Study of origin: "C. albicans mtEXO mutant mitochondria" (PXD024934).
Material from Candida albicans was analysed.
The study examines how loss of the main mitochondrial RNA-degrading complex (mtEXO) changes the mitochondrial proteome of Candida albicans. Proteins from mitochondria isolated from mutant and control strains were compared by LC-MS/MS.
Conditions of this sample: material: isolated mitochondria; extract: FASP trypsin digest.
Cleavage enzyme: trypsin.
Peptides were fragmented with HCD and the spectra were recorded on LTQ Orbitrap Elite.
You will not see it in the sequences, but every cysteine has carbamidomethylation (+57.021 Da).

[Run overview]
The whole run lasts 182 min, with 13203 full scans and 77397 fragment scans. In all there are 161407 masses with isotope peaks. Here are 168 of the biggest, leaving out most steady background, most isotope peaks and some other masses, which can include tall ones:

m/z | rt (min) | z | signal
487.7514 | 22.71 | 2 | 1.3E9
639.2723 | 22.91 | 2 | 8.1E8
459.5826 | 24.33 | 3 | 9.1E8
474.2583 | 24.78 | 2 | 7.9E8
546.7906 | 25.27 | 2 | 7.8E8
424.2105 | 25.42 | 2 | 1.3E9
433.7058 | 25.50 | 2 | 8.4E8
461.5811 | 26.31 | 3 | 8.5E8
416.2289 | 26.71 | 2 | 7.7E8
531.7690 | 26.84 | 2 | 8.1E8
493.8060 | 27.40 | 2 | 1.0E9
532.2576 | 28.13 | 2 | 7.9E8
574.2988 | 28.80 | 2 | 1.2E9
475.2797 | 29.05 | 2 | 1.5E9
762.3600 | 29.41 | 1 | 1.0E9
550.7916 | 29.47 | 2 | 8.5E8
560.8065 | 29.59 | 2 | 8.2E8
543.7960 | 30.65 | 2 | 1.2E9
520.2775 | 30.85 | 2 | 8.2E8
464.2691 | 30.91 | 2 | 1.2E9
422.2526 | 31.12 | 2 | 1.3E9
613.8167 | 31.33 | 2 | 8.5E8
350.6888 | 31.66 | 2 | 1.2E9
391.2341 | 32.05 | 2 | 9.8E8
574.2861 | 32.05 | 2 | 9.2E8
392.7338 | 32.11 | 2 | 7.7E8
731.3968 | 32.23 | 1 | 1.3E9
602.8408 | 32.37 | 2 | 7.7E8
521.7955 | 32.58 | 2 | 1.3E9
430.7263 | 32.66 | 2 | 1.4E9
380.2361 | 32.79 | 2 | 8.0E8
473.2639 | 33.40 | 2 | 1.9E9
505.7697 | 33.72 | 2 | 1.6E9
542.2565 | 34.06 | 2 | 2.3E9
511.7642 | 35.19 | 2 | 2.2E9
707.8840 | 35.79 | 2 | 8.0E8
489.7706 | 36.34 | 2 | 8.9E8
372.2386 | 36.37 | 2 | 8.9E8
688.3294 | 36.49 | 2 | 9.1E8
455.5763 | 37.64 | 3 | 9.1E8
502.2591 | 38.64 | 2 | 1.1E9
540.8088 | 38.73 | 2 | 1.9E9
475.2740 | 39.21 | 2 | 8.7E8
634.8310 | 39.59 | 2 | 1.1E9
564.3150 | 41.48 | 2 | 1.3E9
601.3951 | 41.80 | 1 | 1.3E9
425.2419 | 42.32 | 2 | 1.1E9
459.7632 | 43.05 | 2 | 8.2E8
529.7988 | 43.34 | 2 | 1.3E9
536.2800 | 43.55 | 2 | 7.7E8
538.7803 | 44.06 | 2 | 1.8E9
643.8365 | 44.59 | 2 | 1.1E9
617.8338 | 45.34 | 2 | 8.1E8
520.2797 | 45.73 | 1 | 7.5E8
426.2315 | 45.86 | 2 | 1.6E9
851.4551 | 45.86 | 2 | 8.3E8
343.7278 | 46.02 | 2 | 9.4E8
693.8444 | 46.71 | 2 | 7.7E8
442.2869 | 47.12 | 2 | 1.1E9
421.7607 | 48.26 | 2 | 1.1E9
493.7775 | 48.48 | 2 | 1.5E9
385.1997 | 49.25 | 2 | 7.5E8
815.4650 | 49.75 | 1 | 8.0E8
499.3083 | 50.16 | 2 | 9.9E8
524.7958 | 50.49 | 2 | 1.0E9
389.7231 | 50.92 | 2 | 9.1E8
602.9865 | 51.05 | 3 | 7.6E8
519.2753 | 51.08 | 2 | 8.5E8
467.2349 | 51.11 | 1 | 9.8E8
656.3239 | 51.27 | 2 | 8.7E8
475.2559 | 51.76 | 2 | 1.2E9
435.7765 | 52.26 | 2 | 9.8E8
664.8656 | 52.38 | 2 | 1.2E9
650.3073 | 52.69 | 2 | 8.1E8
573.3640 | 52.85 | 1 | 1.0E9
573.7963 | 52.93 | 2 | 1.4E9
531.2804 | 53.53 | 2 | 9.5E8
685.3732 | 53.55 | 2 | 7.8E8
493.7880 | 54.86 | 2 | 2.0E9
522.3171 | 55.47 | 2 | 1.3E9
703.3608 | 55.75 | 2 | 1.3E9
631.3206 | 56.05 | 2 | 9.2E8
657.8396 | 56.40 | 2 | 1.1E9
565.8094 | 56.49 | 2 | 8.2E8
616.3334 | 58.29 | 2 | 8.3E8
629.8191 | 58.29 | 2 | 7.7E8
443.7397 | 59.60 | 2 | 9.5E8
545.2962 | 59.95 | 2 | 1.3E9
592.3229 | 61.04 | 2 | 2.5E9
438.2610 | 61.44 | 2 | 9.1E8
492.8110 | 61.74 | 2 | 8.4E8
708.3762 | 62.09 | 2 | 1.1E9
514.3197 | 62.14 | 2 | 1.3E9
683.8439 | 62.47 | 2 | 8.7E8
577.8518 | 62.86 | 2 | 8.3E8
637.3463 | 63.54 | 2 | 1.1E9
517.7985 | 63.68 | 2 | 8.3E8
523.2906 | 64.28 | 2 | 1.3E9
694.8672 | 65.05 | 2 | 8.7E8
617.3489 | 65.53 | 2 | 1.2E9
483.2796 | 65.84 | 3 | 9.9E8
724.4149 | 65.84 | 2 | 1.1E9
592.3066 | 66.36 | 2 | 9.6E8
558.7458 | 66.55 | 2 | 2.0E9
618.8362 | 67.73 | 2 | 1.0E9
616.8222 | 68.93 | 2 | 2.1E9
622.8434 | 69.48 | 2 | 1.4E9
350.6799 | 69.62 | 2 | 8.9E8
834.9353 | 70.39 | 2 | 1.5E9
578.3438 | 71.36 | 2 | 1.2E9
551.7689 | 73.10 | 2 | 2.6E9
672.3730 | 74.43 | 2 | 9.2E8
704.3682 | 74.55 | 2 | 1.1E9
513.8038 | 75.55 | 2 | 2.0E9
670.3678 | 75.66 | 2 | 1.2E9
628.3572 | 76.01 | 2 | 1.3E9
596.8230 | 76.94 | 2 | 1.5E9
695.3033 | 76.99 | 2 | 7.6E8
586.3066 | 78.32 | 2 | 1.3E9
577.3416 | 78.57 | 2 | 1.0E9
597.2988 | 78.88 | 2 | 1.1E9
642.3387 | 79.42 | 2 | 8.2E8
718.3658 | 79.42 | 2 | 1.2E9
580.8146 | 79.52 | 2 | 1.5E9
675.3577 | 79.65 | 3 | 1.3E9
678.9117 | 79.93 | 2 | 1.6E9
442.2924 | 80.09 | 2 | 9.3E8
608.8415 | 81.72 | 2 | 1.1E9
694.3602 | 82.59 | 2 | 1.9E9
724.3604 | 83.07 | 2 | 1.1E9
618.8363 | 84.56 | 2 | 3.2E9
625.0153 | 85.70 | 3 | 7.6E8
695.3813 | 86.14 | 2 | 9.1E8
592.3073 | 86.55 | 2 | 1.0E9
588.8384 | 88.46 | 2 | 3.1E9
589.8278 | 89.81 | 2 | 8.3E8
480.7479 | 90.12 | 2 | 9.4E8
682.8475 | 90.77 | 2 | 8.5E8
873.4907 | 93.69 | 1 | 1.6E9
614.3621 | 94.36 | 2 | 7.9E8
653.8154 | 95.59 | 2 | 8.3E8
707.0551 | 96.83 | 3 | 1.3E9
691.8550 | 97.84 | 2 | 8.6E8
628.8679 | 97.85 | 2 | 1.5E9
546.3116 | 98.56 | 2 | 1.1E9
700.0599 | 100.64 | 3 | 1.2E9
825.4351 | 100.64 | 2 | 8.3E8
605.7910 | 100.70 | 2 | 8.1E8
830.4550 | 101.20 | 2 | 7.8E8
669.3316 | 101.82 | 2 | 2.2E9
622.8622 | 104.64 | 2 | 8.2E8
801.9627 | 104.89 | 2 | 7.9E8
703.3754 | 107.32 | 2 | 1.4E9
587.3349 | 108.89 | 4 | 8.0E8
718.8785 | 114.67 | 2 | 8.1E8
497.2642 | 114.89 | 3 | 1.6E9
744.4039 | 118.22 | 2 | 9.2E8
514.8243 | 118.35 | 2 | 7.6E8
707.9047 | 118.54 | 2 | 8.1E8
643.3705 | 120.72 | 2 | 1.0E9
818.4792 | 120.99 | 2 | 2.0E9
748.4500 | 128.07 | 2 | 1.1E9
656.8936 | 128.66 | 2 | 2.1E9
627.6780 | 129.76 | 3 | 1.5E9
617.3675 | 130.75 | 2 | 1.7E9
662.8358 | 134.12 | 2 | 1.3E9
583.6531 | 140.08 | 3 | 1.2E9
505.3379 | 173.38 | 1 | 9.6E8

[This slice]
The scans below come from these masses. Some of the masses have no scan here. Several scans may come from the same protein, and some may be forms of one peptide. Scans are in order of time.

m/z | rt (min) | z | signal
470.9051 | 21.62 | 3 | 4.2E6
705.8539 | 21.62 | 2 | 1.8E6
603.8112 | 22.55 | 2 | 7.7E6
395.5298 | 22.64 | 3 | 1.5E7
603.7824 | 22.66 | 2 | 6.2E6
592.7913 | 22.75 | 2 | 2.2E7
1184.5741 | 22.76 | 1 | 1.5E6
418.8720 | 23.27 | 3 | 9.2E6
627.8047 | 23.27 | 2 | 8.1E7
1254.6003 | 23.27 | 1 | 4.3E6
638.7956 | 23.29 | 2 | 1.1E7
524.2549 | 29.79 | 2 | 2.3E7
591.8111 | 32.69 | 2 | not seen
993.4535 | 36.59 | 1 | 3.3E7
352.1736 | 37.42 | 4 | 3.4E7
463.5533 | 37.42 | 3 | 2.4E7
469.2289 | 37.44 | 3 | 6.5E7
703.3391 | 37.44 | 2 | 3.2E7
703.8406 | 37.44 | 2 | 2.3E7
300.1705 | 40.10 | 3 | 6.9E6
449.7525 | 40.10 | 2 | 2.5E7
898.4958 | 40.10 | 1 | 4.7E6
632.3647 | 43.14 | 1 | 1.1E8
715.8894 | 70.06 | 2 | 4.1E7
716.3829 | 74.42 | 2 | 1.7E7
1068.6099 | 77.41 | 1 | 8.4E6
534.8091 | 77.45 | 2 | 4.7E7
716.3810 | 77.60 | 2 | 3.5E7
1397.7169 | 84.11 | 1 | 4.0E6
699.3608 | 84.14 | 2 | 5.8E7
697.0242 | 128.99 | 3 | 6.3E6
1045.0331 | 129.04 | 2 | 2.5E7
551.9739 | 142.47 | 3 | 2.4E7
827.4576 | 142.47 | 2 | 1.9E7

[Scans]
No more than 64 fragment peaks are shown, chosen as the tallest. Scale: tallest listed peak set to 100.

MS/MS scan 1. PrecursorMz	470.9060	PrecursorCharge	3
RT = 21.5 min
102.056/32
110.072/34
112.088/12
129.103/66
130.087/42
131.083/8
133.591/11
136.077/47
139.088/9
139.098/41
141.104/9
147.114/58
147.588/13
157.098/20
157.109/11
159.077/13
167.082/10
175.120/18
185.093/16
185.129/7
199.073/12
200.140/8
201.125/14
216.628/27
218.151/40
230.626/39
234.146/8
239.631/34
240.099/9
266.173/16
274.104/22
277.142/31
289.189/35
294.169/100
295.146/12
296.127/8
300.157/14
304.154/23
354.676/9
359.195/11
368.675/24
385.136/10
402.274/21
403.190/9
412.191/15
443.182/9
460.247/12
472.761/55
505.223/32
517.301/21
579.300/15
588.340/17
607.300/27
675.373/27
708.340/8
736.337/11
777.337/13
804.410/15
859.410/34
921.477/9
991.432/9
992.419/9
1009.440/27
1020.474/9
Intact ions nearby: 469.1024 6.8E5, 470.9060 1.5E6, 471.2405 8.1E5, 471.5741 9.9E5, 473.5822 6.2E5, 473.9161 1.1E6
Assignment: RHPSEESADIAAK (confident, 99%)
Protein: Pyrimidine-specific carbamoyl phosphate synthase-aspartate carbamoyl transferase (URA2, A0A1D8PTD1)
Peak annotations: 102.056 E immonium, 110.072 H immonium, 112.088 R-17 immonium, 129.103 y1-18, 130.087 y1-17, 131.083 SA-28 internal, 147.114 y1, 147.588 b2^2, 157.098 PS-28 internal, 159.077 SA internal, 167.082 PS-18 internal, 185.093 PS internal, 185.129 IA internal, 200.140 y2-18, 201.125 y2-17, 218.151 y2, 230.626 b4-18^2, 239.631 b4^2, 266.173 a2, 274.104 SAD internal, 277.142 b2-17, 289.189 y3, 294.169 b2, 295.146 b5-18^2, 300.157 ADI internal, 304.154 b5^2, 368.675 b6^2, 402.274 y4, 403.190 b7-18^2, 412.191 b7^2, 443.182 PSEE internal, 460.247 b4-18, 505.223 b9^2, 517.301 y5, 579.300 a5, 588.340 y6, 607.300 b5, 675.373 y7, 736.337 b6, 804.410 y8, 991.432 b9-18, 992.419 b9-17, 1009.440 b9

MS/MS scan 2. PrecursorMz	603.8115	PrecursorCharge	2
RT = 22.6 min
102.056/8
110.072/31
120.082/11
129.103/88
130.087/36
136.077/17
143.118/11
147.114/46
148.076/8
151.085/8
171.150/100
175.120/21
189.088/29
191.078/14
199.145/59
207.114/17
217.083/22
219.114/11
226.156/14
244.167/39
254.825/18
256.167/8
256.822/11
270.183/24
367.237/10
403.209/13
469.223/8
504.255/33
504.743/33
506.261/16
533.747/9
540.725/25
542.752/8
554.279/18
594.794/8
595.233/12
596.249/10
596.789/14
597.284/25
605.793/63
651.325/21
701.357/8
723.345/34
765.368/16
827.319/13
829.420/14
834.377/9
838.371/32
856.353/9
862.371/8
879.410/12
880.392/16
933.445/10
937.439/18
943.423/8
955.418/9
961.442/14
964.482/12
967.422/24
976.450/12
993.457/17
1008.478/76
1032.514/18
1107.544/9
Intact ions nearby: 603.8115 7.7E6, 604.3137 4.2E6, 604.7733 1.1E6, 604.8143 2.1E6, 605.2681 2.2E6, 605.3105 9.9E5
Assignment: VVAVDHGSSSVK and a sodium ion in place of a proton (+21.982 Da), position not fixed by the fragments (fairly confident, 90%)
Protein: Pyrimidine-specific carbamoyl phosphate synthase-aspartate carbamoyl transferase (URA2, A0A1D8PTD1)
Peak annotations: 110.072 H immonium, 129.103 y1-18, 130.087 y1-17, 147.114 y1, 171.150 a2, 199.145 b2, 270.183 b3, 469.223 y9^2, 504.743 y10^2, 506.261 b5, 554.279 y11^2, 701.357 y7, 838.371 y8, 933.445 a10, 937.439 y9, 943.423 b10-18, 961.442 b10, 1008.478 y10, 1107.544 y11

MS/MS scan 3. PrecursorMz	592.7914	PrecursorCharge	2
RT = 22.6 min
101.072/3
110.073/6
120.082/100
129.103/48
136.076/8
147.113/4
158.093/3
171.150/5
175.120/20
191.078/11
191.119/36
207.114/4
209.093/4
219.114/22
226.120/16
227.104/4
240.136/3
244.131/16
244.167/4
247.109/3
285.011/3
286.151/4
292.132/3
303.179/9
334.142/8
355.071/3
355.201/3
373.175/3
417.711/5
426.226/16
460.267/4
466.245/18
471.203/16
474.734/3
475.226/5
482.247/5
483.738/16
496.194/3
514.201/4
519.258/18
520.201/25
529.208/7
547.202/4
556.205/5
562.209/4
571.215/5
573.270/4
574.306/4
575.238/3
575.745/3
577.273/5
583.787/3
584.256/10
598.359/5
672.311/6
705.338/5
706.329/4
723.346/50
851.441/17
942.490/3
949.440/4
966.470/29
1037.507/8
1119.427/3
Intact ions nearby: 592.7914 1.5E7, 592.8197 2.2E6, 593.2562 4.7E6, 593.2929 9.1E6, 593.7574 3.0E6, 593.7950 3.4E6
Assignment: FADKEQYQR (confident, 99%)
Protein: Pyrimidine-specific carbamoyl phosphate synthase-aspartate carbamoyl transferase (URA2, A0A1D8PTD1)
Peak annotations: 101.072 Q immonium, 120.082 F immonium, 136.076 Y immonium, 158.093 y1-17, 175.120 y1, 191.119 a2, 219.114 b2, 244.131 DK internal, 286.151 y2-17, 292.132 QY internal, 303.179 y2, 334.142 b3, 373.175 DKE internal, 417.711 y6-17^2, 426.226 y6^2, 466.245 y3, 474.734 y7-18^2, 475.226 y7-17^2, 483.738 y7^2, 519.258 y8^2, 573.270 b5-18, 577.273 y4-17, 583.787 precursor-18^2, 705.338 y5-18, 723.346 y5, 851.441 y6, 949.440 y7-17, 966.470 y7, 1037.507 y8

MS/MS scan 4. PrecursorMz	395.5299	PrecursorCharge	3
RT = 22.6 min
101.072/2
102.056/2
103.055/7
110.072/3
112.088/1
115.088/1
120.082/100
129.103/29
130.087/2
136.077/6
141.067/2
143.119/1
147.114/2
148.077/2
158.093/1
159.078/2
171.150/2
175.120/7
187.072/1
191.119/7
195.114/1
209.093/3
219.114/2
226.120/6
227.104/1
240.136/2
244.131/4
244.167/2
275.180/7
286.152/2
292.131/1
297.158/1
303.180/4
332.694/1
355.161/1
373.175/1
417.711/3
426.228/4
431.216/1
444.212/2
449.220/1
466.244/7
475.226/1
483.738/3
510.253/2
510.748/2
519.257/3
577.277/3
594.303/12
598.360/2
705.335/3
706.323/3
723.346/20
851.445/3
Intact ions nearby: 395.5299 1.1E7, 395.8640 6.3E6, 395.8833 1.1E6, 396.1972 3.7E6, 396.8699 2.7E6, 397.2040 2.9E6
Same neutral mass as scan 3, in a different charge state and at about the same time. Shared peaks include that scan's y1, y2, y3, y5, y6, y6^2, y7^2 and y8^2.
Assignment: FADKEQYQR (confident, 99%)
Protein: Pyrimidine-specific carbamoyl phosphate synthase-aspartate carbamoyl transferase (URA2, A0A1D8PTD1)
Peak annotations: 101.072 Q immonium, 102.056 E immonium, 112.088 R-17 immonium, 120.082 F immonium, 136.077 Y immonium, 158.093 y1-17, 159.078 AD-28 internal, 175.120 y1, 187.072 AD internal, 191.119 a2, 219.114 b2, 244.131 DK internal, 286.152 y2-17, 292.131 QY internal, 303.180 y2, 355.161 DKE-18 internal, 373.175 DKE internal, 417.711 y6-17^2, 426.228 y6^2, 444.212 ADKE internal, 449.220 y3-17, 466.244 y3, 475.226 y7-17^2, 483.738 y7^2, 510.253 y8-18^2, 510.748 y8-17^2, 519.257 y8^2, 577.277 y4-17, 594.303 y4, 705.335 y5-18, 706.323 y5-17, 723.346 y5, 851.445 y6

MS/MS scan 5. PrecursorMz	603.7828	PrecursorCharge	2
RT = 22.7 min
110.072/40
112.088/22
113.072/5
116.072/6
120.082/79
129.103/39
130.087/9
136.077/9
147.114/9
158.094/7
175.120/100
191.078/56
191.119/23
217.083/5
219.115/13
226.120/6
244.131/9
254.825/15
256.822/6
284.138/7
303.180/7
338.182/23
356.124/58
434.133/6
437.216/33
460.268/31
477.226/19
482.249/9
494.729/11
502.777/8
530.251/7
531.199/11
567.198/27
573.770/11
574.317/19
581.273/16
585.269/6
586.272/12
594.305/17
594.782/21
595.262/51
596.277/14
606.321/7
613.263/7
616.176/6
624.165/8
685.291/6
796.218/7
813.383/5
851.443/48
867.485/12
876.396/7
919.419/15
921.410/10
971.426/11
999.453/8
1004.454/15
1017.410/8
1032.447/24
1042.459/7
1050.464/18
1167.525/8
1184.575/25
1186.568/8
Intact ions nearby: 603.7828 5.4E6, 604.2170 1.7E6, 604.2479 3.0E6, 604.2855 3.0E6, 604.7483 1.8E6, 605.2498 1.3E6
Compared with scan 3, this peptide measures about 21.98 Da heavier. Shared peaks include scan 3's b2, y1, y2 and y6. Moved by the same mass, divided by the ion's charge: that scan's b3 to 356.124, y7^2 to 494.729, y8^2 to 530.251.
Assignment: FADKEQYQR and a sodium ion in place of a proton (+21.982 Da), position not fixed by the fragments (fairly confident, 90%)
Protein: Pyrimidine-specific carbamoyl phosphate synthase-aspartate carbamoyl transferase (URA2, A0A1D8PTD1)
Peak annotations: 112.088 R-17 immonium, 120.082 F immonium, 136.077 Y immonium, 158.094 y1-17, 175.120 y1, 191.119 a2, 219.115 b2, 303.180 y2, 356.124 b3, 494.729 y7^2, 530.251 y8^2, 585.269 a5, 594.305 y4, 594.782 precursor-18^2, 613.263 b5, 851.443 y6, 971.426 y7-17, 1004.454 a8, 1032.447 b8, 1042.459 y8-17

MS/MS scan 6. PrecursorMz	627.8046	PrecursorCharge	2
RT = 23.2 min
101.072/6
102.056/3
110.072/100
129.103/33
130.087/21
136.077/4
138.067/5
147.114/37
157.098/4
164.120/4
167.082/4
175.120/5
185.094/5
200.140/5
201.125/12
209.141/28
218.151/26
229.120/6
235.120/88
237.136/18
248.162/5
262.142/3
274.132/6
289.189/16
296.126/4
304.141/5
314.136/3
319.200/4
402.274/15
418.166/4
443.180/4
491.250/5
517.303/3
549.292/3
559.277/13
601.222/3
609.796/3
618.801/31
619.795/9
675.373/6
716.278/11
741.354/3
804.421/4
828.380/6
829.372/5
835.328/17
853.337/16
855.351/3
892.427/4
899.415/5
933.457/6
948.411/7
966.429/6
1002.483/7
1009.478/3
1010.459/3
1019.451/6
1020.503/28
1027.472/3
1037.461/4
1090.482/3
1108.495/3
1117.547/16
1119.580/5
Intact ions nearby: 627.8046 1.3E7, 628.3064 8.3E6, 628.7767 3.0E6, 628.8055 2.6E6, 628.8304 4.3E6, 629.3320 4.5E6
Relative to scan 1, this peptide measures about 156.10 Da lighter. Recurring here: that scan's y1, y2, y3, y4, y5, y7 and y8. Moved by the same mass: that scan's b9 to 853.337 (b8 here).
Assignment: HPSEESADIAAK (confident, 99%)
Protein: Pyrimidine-specific carbamoyl phosphate synthase-aspartate carbamoyl transferase (URA2, A0A1D8PTD1)
Peak annotations: 102.056 E immonium, 110.072 H immonium, 129.103 y1-18, 130.087 y1-17, 147.114 y1, 157.098 PS-28 internal, 167.082 PS-18 internal, 185.094 PS internal, 200.140 y2-18, 201.125 y2-17, 218.151 y2, 229.120 DI internal, 235.120 b2, 289.189 y3, 296.126 PSE-18 internal, 304.141 b3-18, 314.136 PSE internal, 402.274 y4, 418.166 b8-18^2, 443.180 PSEE internal, 517.303 y5, 559.277 y11^2, 618.801 precursor-18^2, 675.373 y7, 804.421 y8, 835.328 b8-18, 853.337 b8, 933.457 y9, 948.411 b9-18, 966.429 b9, 1002.483 y10-18, 1019.451 b10-18, 1020.503 y10, 1037.461 b10, 1090.482 b11-18, 1108.495 b11, 1117.547 y11

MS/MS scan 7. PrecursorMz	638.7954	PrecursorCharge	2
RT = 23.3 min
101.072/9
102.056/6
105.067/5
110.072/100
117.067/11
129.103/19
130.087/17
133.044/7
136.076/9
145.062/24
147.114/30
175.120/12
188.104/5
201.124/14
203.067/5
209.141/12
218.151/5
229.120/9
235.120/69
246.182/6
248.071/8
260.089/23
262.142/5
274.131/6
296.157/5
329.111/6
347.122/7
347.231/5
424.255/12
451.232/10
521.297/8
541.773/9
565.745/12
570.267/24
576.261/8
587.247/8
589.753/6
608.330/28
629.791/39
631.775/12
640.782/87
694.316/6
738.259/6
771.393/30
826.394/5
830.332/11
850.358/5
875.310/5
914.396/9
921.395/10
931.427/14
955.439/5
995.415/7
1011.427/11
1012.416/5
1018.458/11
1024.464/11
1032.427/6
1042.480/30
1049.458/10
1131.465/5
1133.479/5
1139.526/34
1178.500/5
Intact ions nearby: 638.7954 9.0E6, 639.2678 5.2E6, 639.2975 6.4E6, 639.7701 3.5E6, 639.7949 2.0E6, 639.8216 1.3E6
Relative to scan 6, the neutral mass is about 21.98 Da heavier. Recurring here: that scan's b2, y1 and y2. Shifted by that mass, divided by the ion's charge: scan 6's y8 to 826.394, y9 to 955.439, y10 to 1042.480, y11 to 1139.526, y11^2 to 570.267.
Assignment: HPSEESADIAAK with a sodium ion in place of a proton (+21.982 Da); the site is not settled (fairly confident, 90%)
Protein: Pyrimidine-specific carbamoyl phosphate synthase-aspartate carbamoyl transferase (URA2, A0A1D8PTD1)
Peak annotations: 102.056 E immonium, 110.072 H immonium, 129.103 y1-18, 130.087 y1-17, 147.114 y1, 201.124 y2-17, 218.151 y2, 235.120 b2, 565.745 b11^2, 570.267 y11^2, 629.791 precursor-18^2, 826.394 y8, 955.439 y9, 1024.464 y10-18, 1042.480 y10, 1139.526 y11

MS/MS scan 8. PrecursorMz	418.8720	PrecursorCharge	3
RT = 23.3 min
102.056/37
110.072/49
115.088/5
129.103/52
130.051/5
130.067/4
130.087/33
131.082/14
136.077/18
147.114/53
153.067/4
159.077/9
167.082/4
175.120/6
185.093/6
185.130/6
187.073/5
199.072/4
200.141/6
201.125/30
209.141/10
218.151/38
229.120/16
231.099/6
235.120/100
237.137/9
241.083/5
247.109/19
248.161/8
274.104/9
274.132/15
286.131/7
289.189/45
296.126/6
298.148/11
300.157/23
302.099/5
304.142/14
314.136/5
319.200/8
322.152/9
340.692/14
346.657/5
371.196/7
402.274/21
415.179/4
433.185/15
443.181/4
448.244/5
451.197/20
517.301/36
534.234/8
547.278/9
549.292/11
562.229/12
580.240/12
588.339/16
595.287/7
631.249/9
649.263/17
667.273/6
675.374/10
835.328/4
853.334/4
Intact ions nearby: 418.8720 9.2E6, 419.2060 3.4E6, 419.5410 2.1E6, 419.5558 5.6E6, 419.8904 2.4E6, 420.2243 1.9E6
The same neutral mass as scan 6, at another charge and at about the same time. Shared peaks include scan 6's b2, b8, y1, y2, y3, y4, y5 and y7.
Assignment: HPSEESADIAAK (confident, 99%)
Protein: Pyrimidine-specific carbamoyl phosphate synthase-aspartate carbamoyl transferase (URA2, A0A1D8PTD1)
Peak annotations: 102.056 E immonium, 110.072 H immonium, 129.103 y1-18, 130.087 y1-17, 131.082 SA-28 internal, 147.114 y1, 159.077 SA internal, 167.082 PS-18 internal, 185.093 PS internal, 185.130 IA internal, 187.073 AD internal, 200.141 y2-18, 201.125 y2-17, 218.151 y2, 229.120 DI internal, 235.120 b2, 274.104 SAD internal, 289.189 y3, 296.126 PSE-18 internal, 300.157 ADI internal, 304.142 b3-18, 314.136 PSE internal, 322.152 b3, 371.196 ADIA internal, 402.274 y4, 433.185 b4-18, 443.181 PSEE internal, 451.197 b4, 517.301 y5, 562.229 b5-18, 580.240 b5, 588.339 y6, 649.263 b6-18, 667.273 b6, 675.374 y7, 835.328 b8-18, 853.334 b8
Likely also present: HVKDDITEATK, 3+, precursor 419.56. Ions: 237.137 b2, 248.161 y2, 319.200 y3, 448.244 y4, 549.292 y5, 595.287 b5

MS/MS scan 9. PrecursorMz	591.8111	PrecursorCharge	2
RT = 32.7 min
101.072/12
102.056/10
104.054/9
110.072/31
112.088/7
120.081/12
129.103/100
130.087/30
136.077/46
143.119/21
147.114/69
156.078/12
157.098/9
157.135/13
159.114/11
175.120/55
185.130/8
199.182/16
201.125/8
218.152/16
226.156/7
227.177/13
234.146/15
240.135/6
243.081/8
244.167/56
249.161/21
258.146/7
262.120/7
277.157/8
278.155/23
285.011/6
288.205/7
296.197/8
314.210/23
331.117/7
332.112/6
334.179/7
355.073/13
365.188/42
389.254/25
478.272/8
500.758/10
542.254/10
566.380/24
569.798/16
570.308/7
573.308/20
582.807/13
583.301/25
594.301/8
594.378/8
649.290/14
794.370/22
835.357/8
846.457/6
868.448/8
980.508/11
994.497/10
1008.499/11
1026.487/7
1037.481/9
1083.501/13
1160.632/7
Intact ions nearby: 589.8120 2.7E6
Assignment: KGETLQDTIR with a sodium ion in place of a proton (+21.982 Da); the site is not settled (tentative, 40%)
Protein: Pyrimidine-specific carbamoyl phosphate synthase-aspartate carbamoyl transferase (URA2, A0A1D8PTD1), if the peptide is right
Peak annotations: 101.072 Q immonium, 102.056 E immonium, 112.088 R-17 immonium, 175.120 y1, 288.205 y2, 389.254 y3, 582.807 precursor-18^2, 583.301 precursor-17^2, 794.370 b7, 868.448 y7, 980.508 a9, 1008.499 b9

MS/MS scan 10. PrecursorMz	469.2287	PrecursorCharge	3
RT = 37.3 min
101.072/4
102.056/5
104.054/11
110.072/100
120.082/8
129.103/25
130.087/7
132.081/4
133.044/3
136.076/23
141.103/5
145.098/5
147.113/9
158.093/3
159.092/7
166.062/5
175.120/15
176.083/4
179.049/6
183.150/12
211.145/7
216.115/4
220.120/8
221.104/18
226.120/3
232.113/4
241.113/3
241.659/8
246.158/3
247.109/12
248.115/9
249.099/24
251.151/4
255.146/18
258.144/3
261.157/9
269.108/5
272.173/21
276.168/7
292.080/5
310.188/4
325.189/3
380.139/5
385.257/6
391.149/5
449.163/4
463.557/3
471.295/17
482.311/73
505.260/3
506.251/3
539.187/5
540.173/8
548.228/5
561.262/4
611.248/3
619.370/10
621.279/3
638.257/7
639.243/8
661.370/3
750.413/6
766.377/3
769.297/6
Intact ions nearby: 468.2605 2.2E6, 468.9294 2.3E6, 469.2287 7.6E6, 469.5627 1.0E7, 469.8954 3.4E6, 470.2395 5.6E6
Assignment: QHMCVMHPLPR (confident, 99%)
Protein: Pyrimidine-specific carbamoyl phosphate synthase-aspartate carbamoyl transferase (URA2, A0A1D8PTD1)
Peak annotations: 101.072 a1, 104.054 M immonium, 110.072 H immonium, 133.044 C(cam) immonium, 158.093 y1-17, 175.120 y1, 183.150 PL-28 internal, 211.145 PL internal, 241.113 HM-28 internal, 241.659 y4^2, 248.115 b2-18, 249.099 b2-17, 255.146 y2-17, 269.108 HM internal, 272.173 y2, 292.080 MC internal, 310.188 y5^2, 380.139 b3-17, 385.257 y3, 391.149 MCV internal, 463.557 precursor-17^3, 482.311 y4, 505.260 y8^2, 539.187 b4-18, 540.173 b4-17, 619.370 y5, 638.257 b5-18, 639.243 b5-17, 750.413 y6, 769.297 b6-18

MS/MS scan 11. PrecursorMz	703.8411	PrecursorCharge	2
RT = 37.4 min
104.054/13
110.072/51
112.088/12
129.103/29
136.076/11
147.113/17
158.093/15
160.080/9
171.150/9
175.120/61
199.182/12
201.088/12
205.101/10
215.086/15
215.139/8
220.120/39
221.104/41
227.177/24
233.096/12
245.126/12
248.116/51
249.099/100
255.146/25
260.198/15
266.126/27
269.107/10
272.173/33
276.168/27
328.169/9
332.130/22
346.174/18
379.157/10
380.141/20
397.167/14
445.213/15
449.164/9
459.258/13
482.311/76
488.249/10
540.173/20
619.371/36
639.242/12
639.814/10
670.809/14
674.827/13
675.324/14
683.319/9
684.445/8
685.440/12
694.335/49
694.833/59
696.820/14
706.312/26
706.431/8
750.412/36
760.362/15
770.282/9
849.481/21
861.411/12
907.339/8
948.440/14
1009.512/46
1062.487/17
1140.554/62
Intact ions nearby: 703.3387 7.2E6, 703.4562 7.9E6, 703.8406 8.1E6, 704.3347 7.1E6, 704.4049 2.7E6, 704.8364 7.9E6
Assignment: QHMCVMHPLPR at M+1 (confident, 99%)
Protein: Pyrimidine-specific carbamoyl phosphate synthase-aspartate carbamoyl transferase (URA2, A0A1D8PTD1)
Peak annotations: 104.054 M immonium, 110.072 H immonium, 112.088 R-17 immonium, 158.093 y1-17, 175.120 y1, 248.116 b2-18, 249.099 b2-17, 255.146 y2-17, 266.126 b2, 269.107 HM internal, 272.173 y2, 379.157 b3-18, 380.141 b3-17, 397.167 b3, 482.311 y4, 540.173 b4-17, 619.371 y5, 639.242 b5-17, 694.335 precursor-18^2, 694.833 precursor-17^2, 750.412 y6, 770.282 b6-17, 849.481 y7, 907.339 b7-17, 1009.512 y8, 1140.554 y9

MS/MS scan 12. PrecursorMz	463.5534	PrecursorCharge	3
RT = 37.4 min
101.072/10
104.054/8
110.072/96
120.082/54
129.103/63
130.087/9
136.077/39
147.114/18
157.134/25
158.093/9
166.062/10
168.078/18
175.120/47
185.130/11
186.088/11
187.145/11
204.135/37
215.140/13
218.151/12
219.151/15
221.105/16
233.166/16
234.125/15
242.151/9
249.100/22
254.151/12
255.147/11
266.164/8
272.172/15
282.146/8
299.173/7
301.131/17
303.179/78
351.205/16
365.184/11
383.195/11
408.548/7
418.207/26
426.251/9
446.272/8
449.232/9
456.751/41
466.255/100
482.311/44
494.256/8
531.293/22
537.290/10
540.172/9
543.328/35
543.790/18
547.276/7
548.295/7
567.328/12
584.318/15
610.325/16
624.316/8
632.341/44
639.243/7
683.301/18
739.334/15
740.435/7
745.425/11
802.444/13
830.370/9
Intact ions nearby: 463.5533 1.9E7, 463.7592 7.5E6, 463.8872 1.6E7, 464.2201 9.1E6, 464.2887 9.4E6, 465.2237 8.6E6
Relative to scan 10, this peptide measures about 17.03 Da lighter. Recurring here: scan 10's y1, y2 and y4.
Assignment: [Gln->pyro-Glu]-QHMCVMHPLPR (confident, 99%)
Protein: Pyrimidine-specific carbamoyl phosphate synthase-aspartate carbamoyl transferase (URA2, A0A1D8PTD1)
Peak annotations: 101.072 Q immonium, 104.054 M immonium, 110.072 H immonium, 158.093 y1-17, 175.120 y1, 221.105 a2, 249.100 b2, 255.147 y2-17, 272.172 y2, 482.311 y4, 540.172 b4, 639.243 b5

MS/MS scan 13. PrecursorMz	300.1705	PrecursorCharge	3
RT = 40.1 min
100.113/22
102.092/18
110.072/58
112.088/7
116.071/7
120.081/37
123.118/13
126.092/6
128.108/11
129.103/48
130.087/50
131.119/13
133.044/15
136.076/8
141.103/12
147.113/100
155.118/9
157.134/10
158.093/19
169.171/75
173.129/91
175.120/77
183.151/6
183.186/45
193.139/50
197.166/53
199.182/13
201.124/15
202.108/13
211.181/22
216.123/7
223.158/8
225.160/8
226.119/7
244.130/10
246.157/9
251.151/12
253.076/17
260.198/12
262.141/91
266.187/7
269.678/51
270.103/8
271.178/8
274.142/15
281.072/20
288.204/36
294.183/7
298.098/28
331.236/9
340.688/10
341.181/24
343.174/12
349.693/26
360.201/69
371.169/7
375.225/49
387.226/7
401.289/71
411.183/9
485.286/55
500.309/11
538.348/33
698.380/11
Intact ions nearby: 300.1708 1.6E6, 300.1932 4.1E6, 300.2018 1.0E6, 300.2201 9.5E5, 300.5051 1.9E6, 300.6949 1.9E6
Assignment: SLCHLLR (confident, 99%)
Protein: Pyrimidine-specific carbamoyl phosphate synthase-aspartate carbamoyl transferase (URA2, A0A1D8PTD1)
Peak annotations: 110.072 H immonium, 112.088 R-17 immonium, 133.044 C(cam) immonium, 158.093 y1-17, 173.129 a2, 175.120 y1, 201.124 b2, 269.678 y4^2, 271.178 y2-17, 288.204 y2, 341.181 y5-17^2, 349.693 y5^2, 401.289 y3, 411.183 LCH internal, 538.348 y4, 698.380 y5

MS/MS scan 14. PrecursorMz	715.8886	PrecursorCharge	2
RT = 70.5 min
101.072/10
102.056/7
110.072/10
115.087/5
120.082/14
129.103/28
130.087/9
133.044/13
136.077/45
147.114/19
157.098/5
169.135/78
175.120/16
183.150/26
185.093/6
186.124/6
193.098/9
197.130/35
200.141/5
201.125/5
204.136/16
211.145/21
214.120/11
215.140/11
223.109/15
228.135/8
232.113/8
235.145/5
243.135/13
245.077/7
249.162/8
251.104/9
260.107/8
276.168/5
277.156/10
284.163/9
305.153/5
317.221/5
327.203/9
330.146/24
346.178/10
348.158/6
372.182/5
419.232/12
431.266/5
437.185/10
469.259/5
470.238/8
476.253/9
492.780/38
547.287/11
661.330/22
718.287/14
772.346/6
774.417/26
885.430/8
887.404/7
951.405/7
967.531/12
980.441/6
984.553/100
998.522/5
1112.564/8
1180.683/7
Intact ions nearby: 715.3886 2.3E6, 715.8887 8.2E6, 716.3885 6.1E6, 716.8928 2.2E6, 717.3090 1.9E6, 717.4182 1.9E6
Assignment: YSPVPIINAGNGTK (confident, 98%)
Protein: Pyrimidine-specific carbamoyl phosphate synthase-aspartate carbamoyl transferase (URA2, A0A1D8PTD1)
Peak annotations: 129.103 y1-18, 130.087 y1-17, 136.077 Y immonium, 147.114 y1, 157.098 SP-28 internal, 169.135 PV-28 internal, 183.150 PI-28 internal, 185.093 SP internal, 197.130 PV internal, 200.141 IN-28 internal, 211.145 PI internal, 223.109 a2, 228.135 IN internal, 251.104 b2, 284.163 SPV internal, 330.146 b3-18, 348.158 b3, 419.232 y4, 476.253 y5, 492.780 y10^2, 547.287 y6, 661.330 y7, 774.417 y8, 967.531 y10-17, 984.553 y10, 1180.683 y12
Likely also present: TRPDGMNIINIGK, 2+, precursor 714.89. Ions: 204.136 y2, 317.221 y3, 431.266 y4, 470.238 b4, 772.346 b7, 885.430 b8, 1112.564 b10

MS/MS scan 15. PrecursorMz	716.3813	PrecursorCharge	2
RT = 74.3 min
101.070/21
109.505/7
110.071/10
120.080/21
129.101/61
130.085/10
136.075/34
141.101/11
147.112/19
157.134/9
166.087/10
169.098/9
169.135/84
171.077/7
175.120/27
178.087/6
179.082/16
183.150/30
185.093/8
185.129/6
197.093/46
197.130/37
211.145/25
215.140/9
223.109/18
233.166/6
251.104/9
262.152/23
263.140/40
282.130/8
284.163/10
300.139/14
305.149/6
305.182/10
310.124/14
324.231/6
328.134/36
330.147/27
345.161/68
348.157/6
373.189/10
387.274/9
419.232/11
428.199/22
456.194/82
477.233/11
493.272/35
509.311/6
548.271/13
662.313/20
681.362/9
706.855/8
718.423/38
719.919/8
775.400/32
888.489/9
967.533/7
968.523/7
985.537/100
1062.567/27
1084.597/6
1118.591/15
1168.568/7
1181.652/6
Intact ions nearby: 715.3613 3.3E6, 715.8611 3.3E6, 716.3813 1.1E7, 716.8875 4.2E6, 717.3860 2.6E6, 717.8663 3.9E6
Against scan 14, the neutral mass is about 0.99 Da heavier. Shared peaks include scan 14's b2, b3 and y1. Shifted by that mass: scan 14's y5 to 477.233, y6 to 548.271, y7 to 662.313, y8 to 775.400, y10 to 985.537.
Assignment: YSPVPIINAGN[Deamidated]GTK (fairly confident, 90%)
Protein: Pyrimidine-specific carbamoyl phosphate synthase-aspartate carbamoyl transferase (URA2, A0A1D8PTD1)
Peak annotations: 129.101 y1-18, 130.085 y1-17, 136.075 Y immonium, 147.112 y1, 223.109 a2, 251.104 b2, 284.163 SPV internal, 305.182 y3, 324.231 PII internal, 330.147 b3-18, 348.157 b3, 477.233 y5, 493.272 y10^2, 509.311 PIINA internal, 548.271 y6, 662.313 y7, 775.400 y8, 888.489 y9, 967.533 y10-18, 985.537 y10, 1084.597 y11, 1181.652 y12

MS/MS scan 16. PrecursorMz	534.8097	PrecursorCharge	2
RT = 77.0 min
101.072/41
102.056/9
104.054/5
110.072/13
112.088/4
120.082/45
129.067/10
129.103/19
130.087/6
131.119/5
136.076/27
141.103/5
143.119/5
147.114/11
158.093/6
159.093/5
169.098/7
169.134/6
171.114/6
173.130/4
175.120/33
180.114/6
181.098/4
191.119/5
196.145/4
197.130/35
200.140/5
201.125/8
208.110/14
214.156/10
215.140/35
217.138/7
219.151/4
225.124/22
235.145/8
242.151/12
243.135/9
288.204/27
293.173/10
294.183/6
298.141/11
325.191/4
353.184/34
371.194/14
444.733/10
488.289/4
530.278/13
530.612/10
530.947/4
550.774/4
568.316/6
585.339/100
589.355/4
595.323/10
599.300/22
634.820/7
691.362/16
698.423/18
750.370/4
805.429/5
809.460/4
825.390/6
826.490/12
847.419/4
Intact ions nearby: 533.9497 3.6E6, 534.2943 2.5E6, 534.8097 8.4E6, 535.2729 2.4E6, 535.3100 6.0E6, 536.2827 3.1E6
Assignment: ELQIPAEIR (confident, 99%)
Protein: Pyrimidine-specific carbamoyl phosphate synthase-aspartate carbamoyl transferase (URA2, A0A1D8PTD1)
Peak annotations: 101.072 Q immonium, 102.056 a1, 112.088 R-17 immonium, 141.103 PA-28 internal, 158.093 y1-17, 169.098 PA internal, 175.120 y1, 214.156 LQ-28 internal, 215.140 a2, 225.124 b2-18, 242.151 LQ internal, 243.135 b2, 288.204 y2, 293.173 y5^2, 298.141 PAE internal, 353.184 b3-18, 371.194 b3, 488.289 y4, 568.316 y5-17, 585.339 y5, 698.423 y6, 809.460 y7-17, 826.490 y7

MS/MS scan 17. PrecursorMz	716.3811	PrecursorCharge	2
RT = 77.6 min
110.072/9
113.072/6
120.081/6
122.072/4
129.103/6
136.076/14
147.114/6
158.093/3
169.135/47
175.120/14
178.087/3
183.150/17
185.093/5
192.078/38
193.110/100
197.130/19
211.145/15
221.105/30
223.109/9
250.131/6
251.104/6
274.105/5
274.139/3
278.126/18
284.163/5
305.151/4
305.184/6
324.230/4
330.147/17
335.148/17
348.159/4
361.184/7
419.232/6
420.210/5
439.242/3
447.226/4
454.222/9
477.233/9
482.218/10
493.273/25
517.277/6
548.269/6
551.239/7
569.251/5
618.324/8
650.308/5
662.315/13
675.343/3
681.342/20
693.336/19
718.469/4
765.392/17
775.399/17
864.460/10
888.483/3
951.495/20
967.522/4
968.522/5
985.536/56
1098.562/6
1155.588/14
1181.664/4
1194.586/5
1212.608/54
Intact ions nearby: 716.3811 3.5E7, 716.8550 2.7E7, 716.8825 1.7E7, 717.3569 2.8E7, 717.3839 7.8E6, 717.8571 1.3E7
Same precursor as scan 15, but 3 min later. The peaks in common include that scan's y5, y6, y7, y8, y9, y10, y10^2 and y12.
Assignment: YSPVPIINAGN[Deamidated]GTK (confident, 98%)
Protein: Pyrimidine-specific carbamoyl phosphate synthase-aspartate carbamoyl transferase (URA2, A0A1D8PTD1)
Peak annotations: 129.103 y1-18, 136.076 Y immonium, 147.114 y1, 223.109 a2, 251.104 b2, 274.105 N[Deamidated]GT internal, 284.163 SPV internal, 305.184 y3, 324.230 PII internal, 330.147 b3-18, 348.159 b3, 419.232 a4, 420.210 y4, 447.226 b4, 477.233 y5, 493.273 y10^2, 548.269 y6, 662.315 y7, 775.399 y8, 888.483 y9, 967.522 y10-18, 968.522 y10-18 13C, 985.536 y10, 1181.664 y12

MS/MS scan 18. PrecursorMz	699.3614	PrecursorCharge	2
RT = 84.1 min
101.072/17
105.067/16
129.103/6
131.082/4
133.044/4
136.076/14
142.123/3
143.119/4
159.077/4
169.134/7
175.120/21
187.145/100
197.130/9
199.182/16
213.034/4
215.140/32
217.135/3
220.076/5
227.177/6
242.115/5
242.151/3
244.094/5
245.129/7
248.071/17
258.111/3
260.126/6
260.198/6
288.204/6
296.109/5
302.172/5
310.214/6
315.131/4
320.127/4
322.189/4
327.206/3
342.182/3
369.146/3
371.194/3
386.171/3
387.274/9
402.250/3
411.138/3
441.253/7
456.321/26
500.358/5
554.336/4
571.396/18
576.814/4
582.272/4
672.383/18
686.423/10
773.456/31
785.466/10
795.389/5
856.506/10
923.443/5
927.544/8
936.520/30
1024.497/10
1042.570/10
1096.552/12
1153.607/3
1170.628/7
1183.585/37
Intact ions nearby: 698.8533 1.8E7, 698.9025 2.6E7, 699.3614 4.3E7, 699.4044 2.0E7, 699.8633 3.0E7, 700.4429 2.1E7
Assignment: TLSCYSDAIVLR (confident, 99%)
Protein: Pyrimidine-specific carbamoyl phosphate synthase-aspartate carbamoyl transferase (URA2, A0A1D8PTD1)
Peak annotations: 133.044 C(cam) immonium, 136.076 Y immonium, 175.120 y1, 187.145 a2, 197.130 b2-18, 215.140 b2, 220.076 SC-28 internal, 248.071 SC internal, 288.204 y2, 302.172 b3, 387.274 y3, 411.138 SCY internal, 500.358 y4, 571.396 y5, 686.423 y6, 773.456 y7, 936.520 y8, 1096.552 y9, 1183.585 y10
Likely also present: IIQDAAIGNVLNR, 2+, precursor 698.90. Ions: 227.177 b2, 402.250 y3, 672.383 y6, 785.466 y7, 856.506 y8, 927.544 y9, 1042.570 y10, 1170.628 y11

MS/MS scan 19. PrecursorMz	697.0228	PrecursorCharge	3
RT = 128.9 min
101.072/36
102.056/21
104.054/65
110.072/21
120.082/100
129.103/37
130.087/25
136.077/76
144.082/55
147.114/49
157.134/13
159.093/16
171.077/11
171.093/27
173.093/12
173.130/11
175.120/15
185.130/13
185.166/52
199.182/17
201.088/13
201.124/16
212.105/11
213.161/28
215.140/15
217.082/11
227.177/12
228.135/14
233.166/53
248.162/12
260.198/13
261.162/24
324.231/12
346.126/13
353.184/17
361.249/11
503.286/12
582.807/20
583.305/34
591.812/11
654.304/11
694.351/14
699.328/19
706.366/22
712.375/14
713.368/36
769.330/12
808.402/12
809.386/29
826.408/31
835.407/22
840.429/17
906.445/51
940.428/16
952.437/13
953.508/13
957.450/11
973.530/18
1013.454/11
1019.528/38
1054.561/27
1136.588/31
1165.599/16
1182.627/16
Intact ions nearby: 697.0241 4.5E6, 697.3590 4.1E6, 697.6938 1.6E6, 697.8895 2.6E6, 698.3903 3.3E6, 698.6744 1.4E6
Assignment: QQLIDNNMLIAESEELTK (confident, 99%)
Protein: Pyrimidine-specific carbamoyl phosphate synthase-aspartate carbamoyl transferase (URA2, A0A1D8PTD1)
Peak annotations: 101.072 a1, 102.056 E immonium, 104.054 M immonium, 129.103 y1-18, 130.087 y1-17, 147.114 y1, 248.162 y2, 346.126 ESE internal, 353.184 b3-17, 361.249 y3, 694.351 b6-18, 706.366 y6, 808.402 b7-18, 809.386 b7-17, 826.408 b7, 835.407 y7, 906.445 y8, 940.428 b8-17, 957.450 b8, 1019.528 y9, 1165.599 b10-18

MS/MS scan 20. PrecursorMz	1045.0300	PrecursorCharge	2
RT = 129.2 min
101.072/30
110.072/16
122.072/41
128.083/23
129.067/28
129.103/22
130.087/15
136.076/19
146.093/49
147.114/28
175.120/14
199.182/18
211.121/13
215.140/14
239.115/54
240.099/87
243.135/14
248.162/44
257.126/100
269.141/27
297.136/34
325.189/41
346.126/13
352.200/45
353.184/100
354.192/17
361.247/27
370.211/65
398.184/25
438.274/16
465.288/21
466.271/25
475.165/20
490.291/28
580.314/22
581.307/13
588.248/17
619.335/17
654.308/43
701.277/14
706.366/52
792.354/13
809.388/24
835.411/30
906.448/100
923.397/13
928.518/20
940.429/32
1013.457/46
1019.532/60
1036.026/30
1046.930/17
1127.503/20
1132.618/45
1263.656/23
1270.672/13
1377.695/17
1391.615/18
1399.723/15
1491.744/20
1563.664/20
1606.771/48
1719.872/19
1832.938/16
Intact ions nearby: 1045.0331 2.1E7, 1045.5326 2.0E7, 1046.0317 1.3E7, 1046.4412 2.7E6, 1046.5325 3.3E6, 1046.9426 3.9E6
The same neutral mass as scan 19, in a different charge state and at about the same time. The peaks in common include that scan's y1, y2, y3, y6, y7, y8 and y9.
Assignment: QQLIDNNMLIAESEELTK (confident, 99%)
Protein: Pyrimidine-specific carbamoyl phosphate synthase-aspartate carbamoyl transferase (URA2, A0A1D8PTD1)
Peak annotations: 101.072 a1, 129.103 y1-18, 130.087 y1-17, 147.114 y1, 215.140 LT internal, 239.115 b2-18, 240.099 b2-17, 243.135 EL internal, 248.162 y2, 257.126 b2, 346.126 ESE internal, 352.200 b3-18, 353.184 b3-17, 361.247 y3, 370.211 b3, 465.288 b4-18, 466.271 b4-17, 475.165 DNNM internal, 490.291 y4, 580.314 b5-18, 619.335 y5, 706.366 y6, 809.388 b7-17, 835.411 y7, 906.448 y8, 940.429 b8-17, 1019.532 y9, 1036.026 precursor-18^2, 1132.618 y10, 1263.656 y11, 1377.695 y12, 1491.744 y13, 1606.771 y14, 1719.872 y15, 1832.938 y16

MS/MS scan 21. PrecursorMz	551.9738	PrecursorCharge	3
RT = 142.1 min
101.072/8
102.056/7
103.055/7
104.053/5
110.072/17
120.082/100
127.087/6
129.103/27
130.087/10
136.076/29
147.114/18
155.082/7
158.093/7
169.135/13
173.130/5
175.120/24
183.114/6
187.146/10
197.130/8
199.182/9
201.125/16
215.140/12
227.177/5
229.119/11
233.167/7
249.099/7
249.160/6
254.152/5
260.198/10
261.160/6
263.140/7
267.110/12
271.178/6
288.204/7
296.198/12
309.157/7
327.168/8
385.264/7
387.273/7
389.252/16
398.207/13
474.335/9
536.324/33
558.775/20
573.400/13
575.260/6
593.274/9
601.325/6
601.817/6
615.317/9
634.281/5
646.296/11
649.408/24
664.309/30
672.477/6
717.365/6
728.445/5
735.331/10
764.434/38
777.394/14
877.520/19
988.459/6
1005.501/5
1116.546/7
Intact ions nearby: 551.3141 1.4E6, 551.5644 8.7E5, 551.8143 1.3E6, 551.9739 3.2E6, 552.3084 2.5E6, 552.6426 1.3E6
Assignment: EHPTQALLDLFTIR (confident, 99%)
Protein: Pyrimidine-specific carbamoyl phosphate synthase-aspartate carbamoyl transferase (URA2, A0A1D8PTD1)
Peak annotations: 101.072 Q immonium, 102.056 a1, 110.072 H immonium, 120.082 F immonium, 158.093 y1-17, 175.120 y1, 187.146 TI-28 internal, 197.130 TI-18 internal, 199.182 LL-28 internal, 201.125 LD-28 internal, 215.140 TI internal, 227.177 LL internal, 229.119 LD internal, 233.167 LF-28 internal, 249.099 b2-18, 261.160 LF internal, 267.110 b2, 271.178 y2-17, 288.204 y2, 309.157 PTQ-18 internal, 327.168 PTQ internal, 389.252 y3, 398.207 PTQA internal, 536.324 y4, 575.260 b5-18, 593.274 b5, 646.296 b6-18, 649.408 y5, 664.309 b6, 764.434 y6, 777.394 b7, 877.520 y7, 1005.501 b9

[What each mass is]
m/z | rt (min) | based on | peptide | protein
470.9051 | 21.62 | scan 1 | RHPSEESADIAAK | URA2
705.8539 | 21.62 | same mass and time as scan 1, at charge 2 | RHPSEESADIAAK | URA2
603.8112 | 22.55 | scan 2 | VVAVDHGSSSVK with a sodium ion in place of a proton (+21.982 Da); the site is not settled | URA2
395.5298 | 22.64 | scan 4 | FADKEQYQR | URA2
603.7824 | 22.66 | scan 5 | FADKEQYQR, carrying a sodium ion in place of a proton (+21.982 Da) at an undetermined site | URA2
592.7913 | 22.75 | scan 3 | FADKEQYQR | URA2
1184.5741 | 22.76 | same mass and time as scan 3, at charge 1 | FADKEQYQR | URA2
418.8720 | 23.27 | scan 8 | HPSEESADIAAK | URA2
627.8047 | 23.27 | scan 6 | HPSEESADIAAK | URA2
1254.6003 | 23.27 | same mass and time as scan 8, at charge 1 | HPSEESADIAAK | URA2
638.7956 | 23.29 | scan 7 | HPSEESADIAAK plus a sodium ion in place of a proton (+21.982 Da), site not determined | URA2
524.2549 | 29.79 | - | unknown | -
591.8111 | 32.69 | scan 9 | KGETLQDTIR and a sodium ion in place of a proton (+21.982 Da), position not fixed by the fragments (only a guess) | URA2, if the peptide is right
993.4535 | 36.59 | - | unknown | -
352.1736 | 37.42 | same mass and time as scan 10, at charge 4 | QHMCVMHPLPR | URA2
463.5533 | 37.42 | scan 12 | [Gln->pyro-Glu]-QHMCVMHPLPR | URA2
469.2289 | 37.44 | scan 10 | QHMCVMHPLPR | URA2
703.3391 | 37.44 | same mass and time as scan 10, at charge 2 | QHMCVMHPLPR | URA2
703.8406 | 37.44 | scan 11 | QHMCVMHPLPR at M+1 | URA2
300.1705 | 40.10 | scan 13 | SLCHLLR | URA2
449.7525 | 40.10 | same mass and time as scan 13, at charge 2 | SLCHLLR | URA2
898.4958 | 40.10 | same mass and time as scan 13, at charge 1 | SLCHLLR | URA2
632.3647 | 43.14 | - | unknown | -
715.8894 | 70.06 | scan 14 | YSPVPIINAGNGTK | URA2
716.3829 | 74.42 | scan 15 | YSPVPIINAGN[Deamidated]GTK | URA2
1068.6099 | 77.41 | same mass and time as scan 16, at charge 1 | ELQIPAEIR | URA2
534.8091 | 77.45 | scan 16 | ELQIPAEIR | URA2
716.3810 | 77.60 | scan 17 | YSPVPIINAGN[Deamidated]GTK | URA2
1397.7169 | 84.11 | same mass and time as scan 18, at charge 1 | TLSCYSDAIVLR | URA2
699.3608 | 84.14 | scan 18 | TLSCYSDAIVLR | URA2
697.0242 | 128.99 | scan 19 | QQLIDNNMLIAESEELTK | URA2
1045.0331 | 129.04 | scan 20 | QQLIDNNMLIAESEELTK | URA2
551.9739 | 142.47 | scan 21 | EHPTQALLDLFTIR | URA2
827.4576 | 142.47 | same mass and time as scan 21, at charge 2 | EHPTQALLDLFTIR | URA2

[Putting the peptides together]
- Scans 1, 2, 3, 4, 5, 6, 7, 8, 10, 11, 12, 13, 14, 15, 16, 17, 18, 19, 20 and 21: 11 peptides of Pyrimidine-specific carbamoyl phosphate synthase-aspartate carbamoyl transferase (URA2, A0A1D8PTD1). These scans cover residues 1980-1991, 2002-2053, 2078-2084, 2097-2123, 2142-2150 and 2167-2177 of its 2216 residues. Scan 9 may belong here too.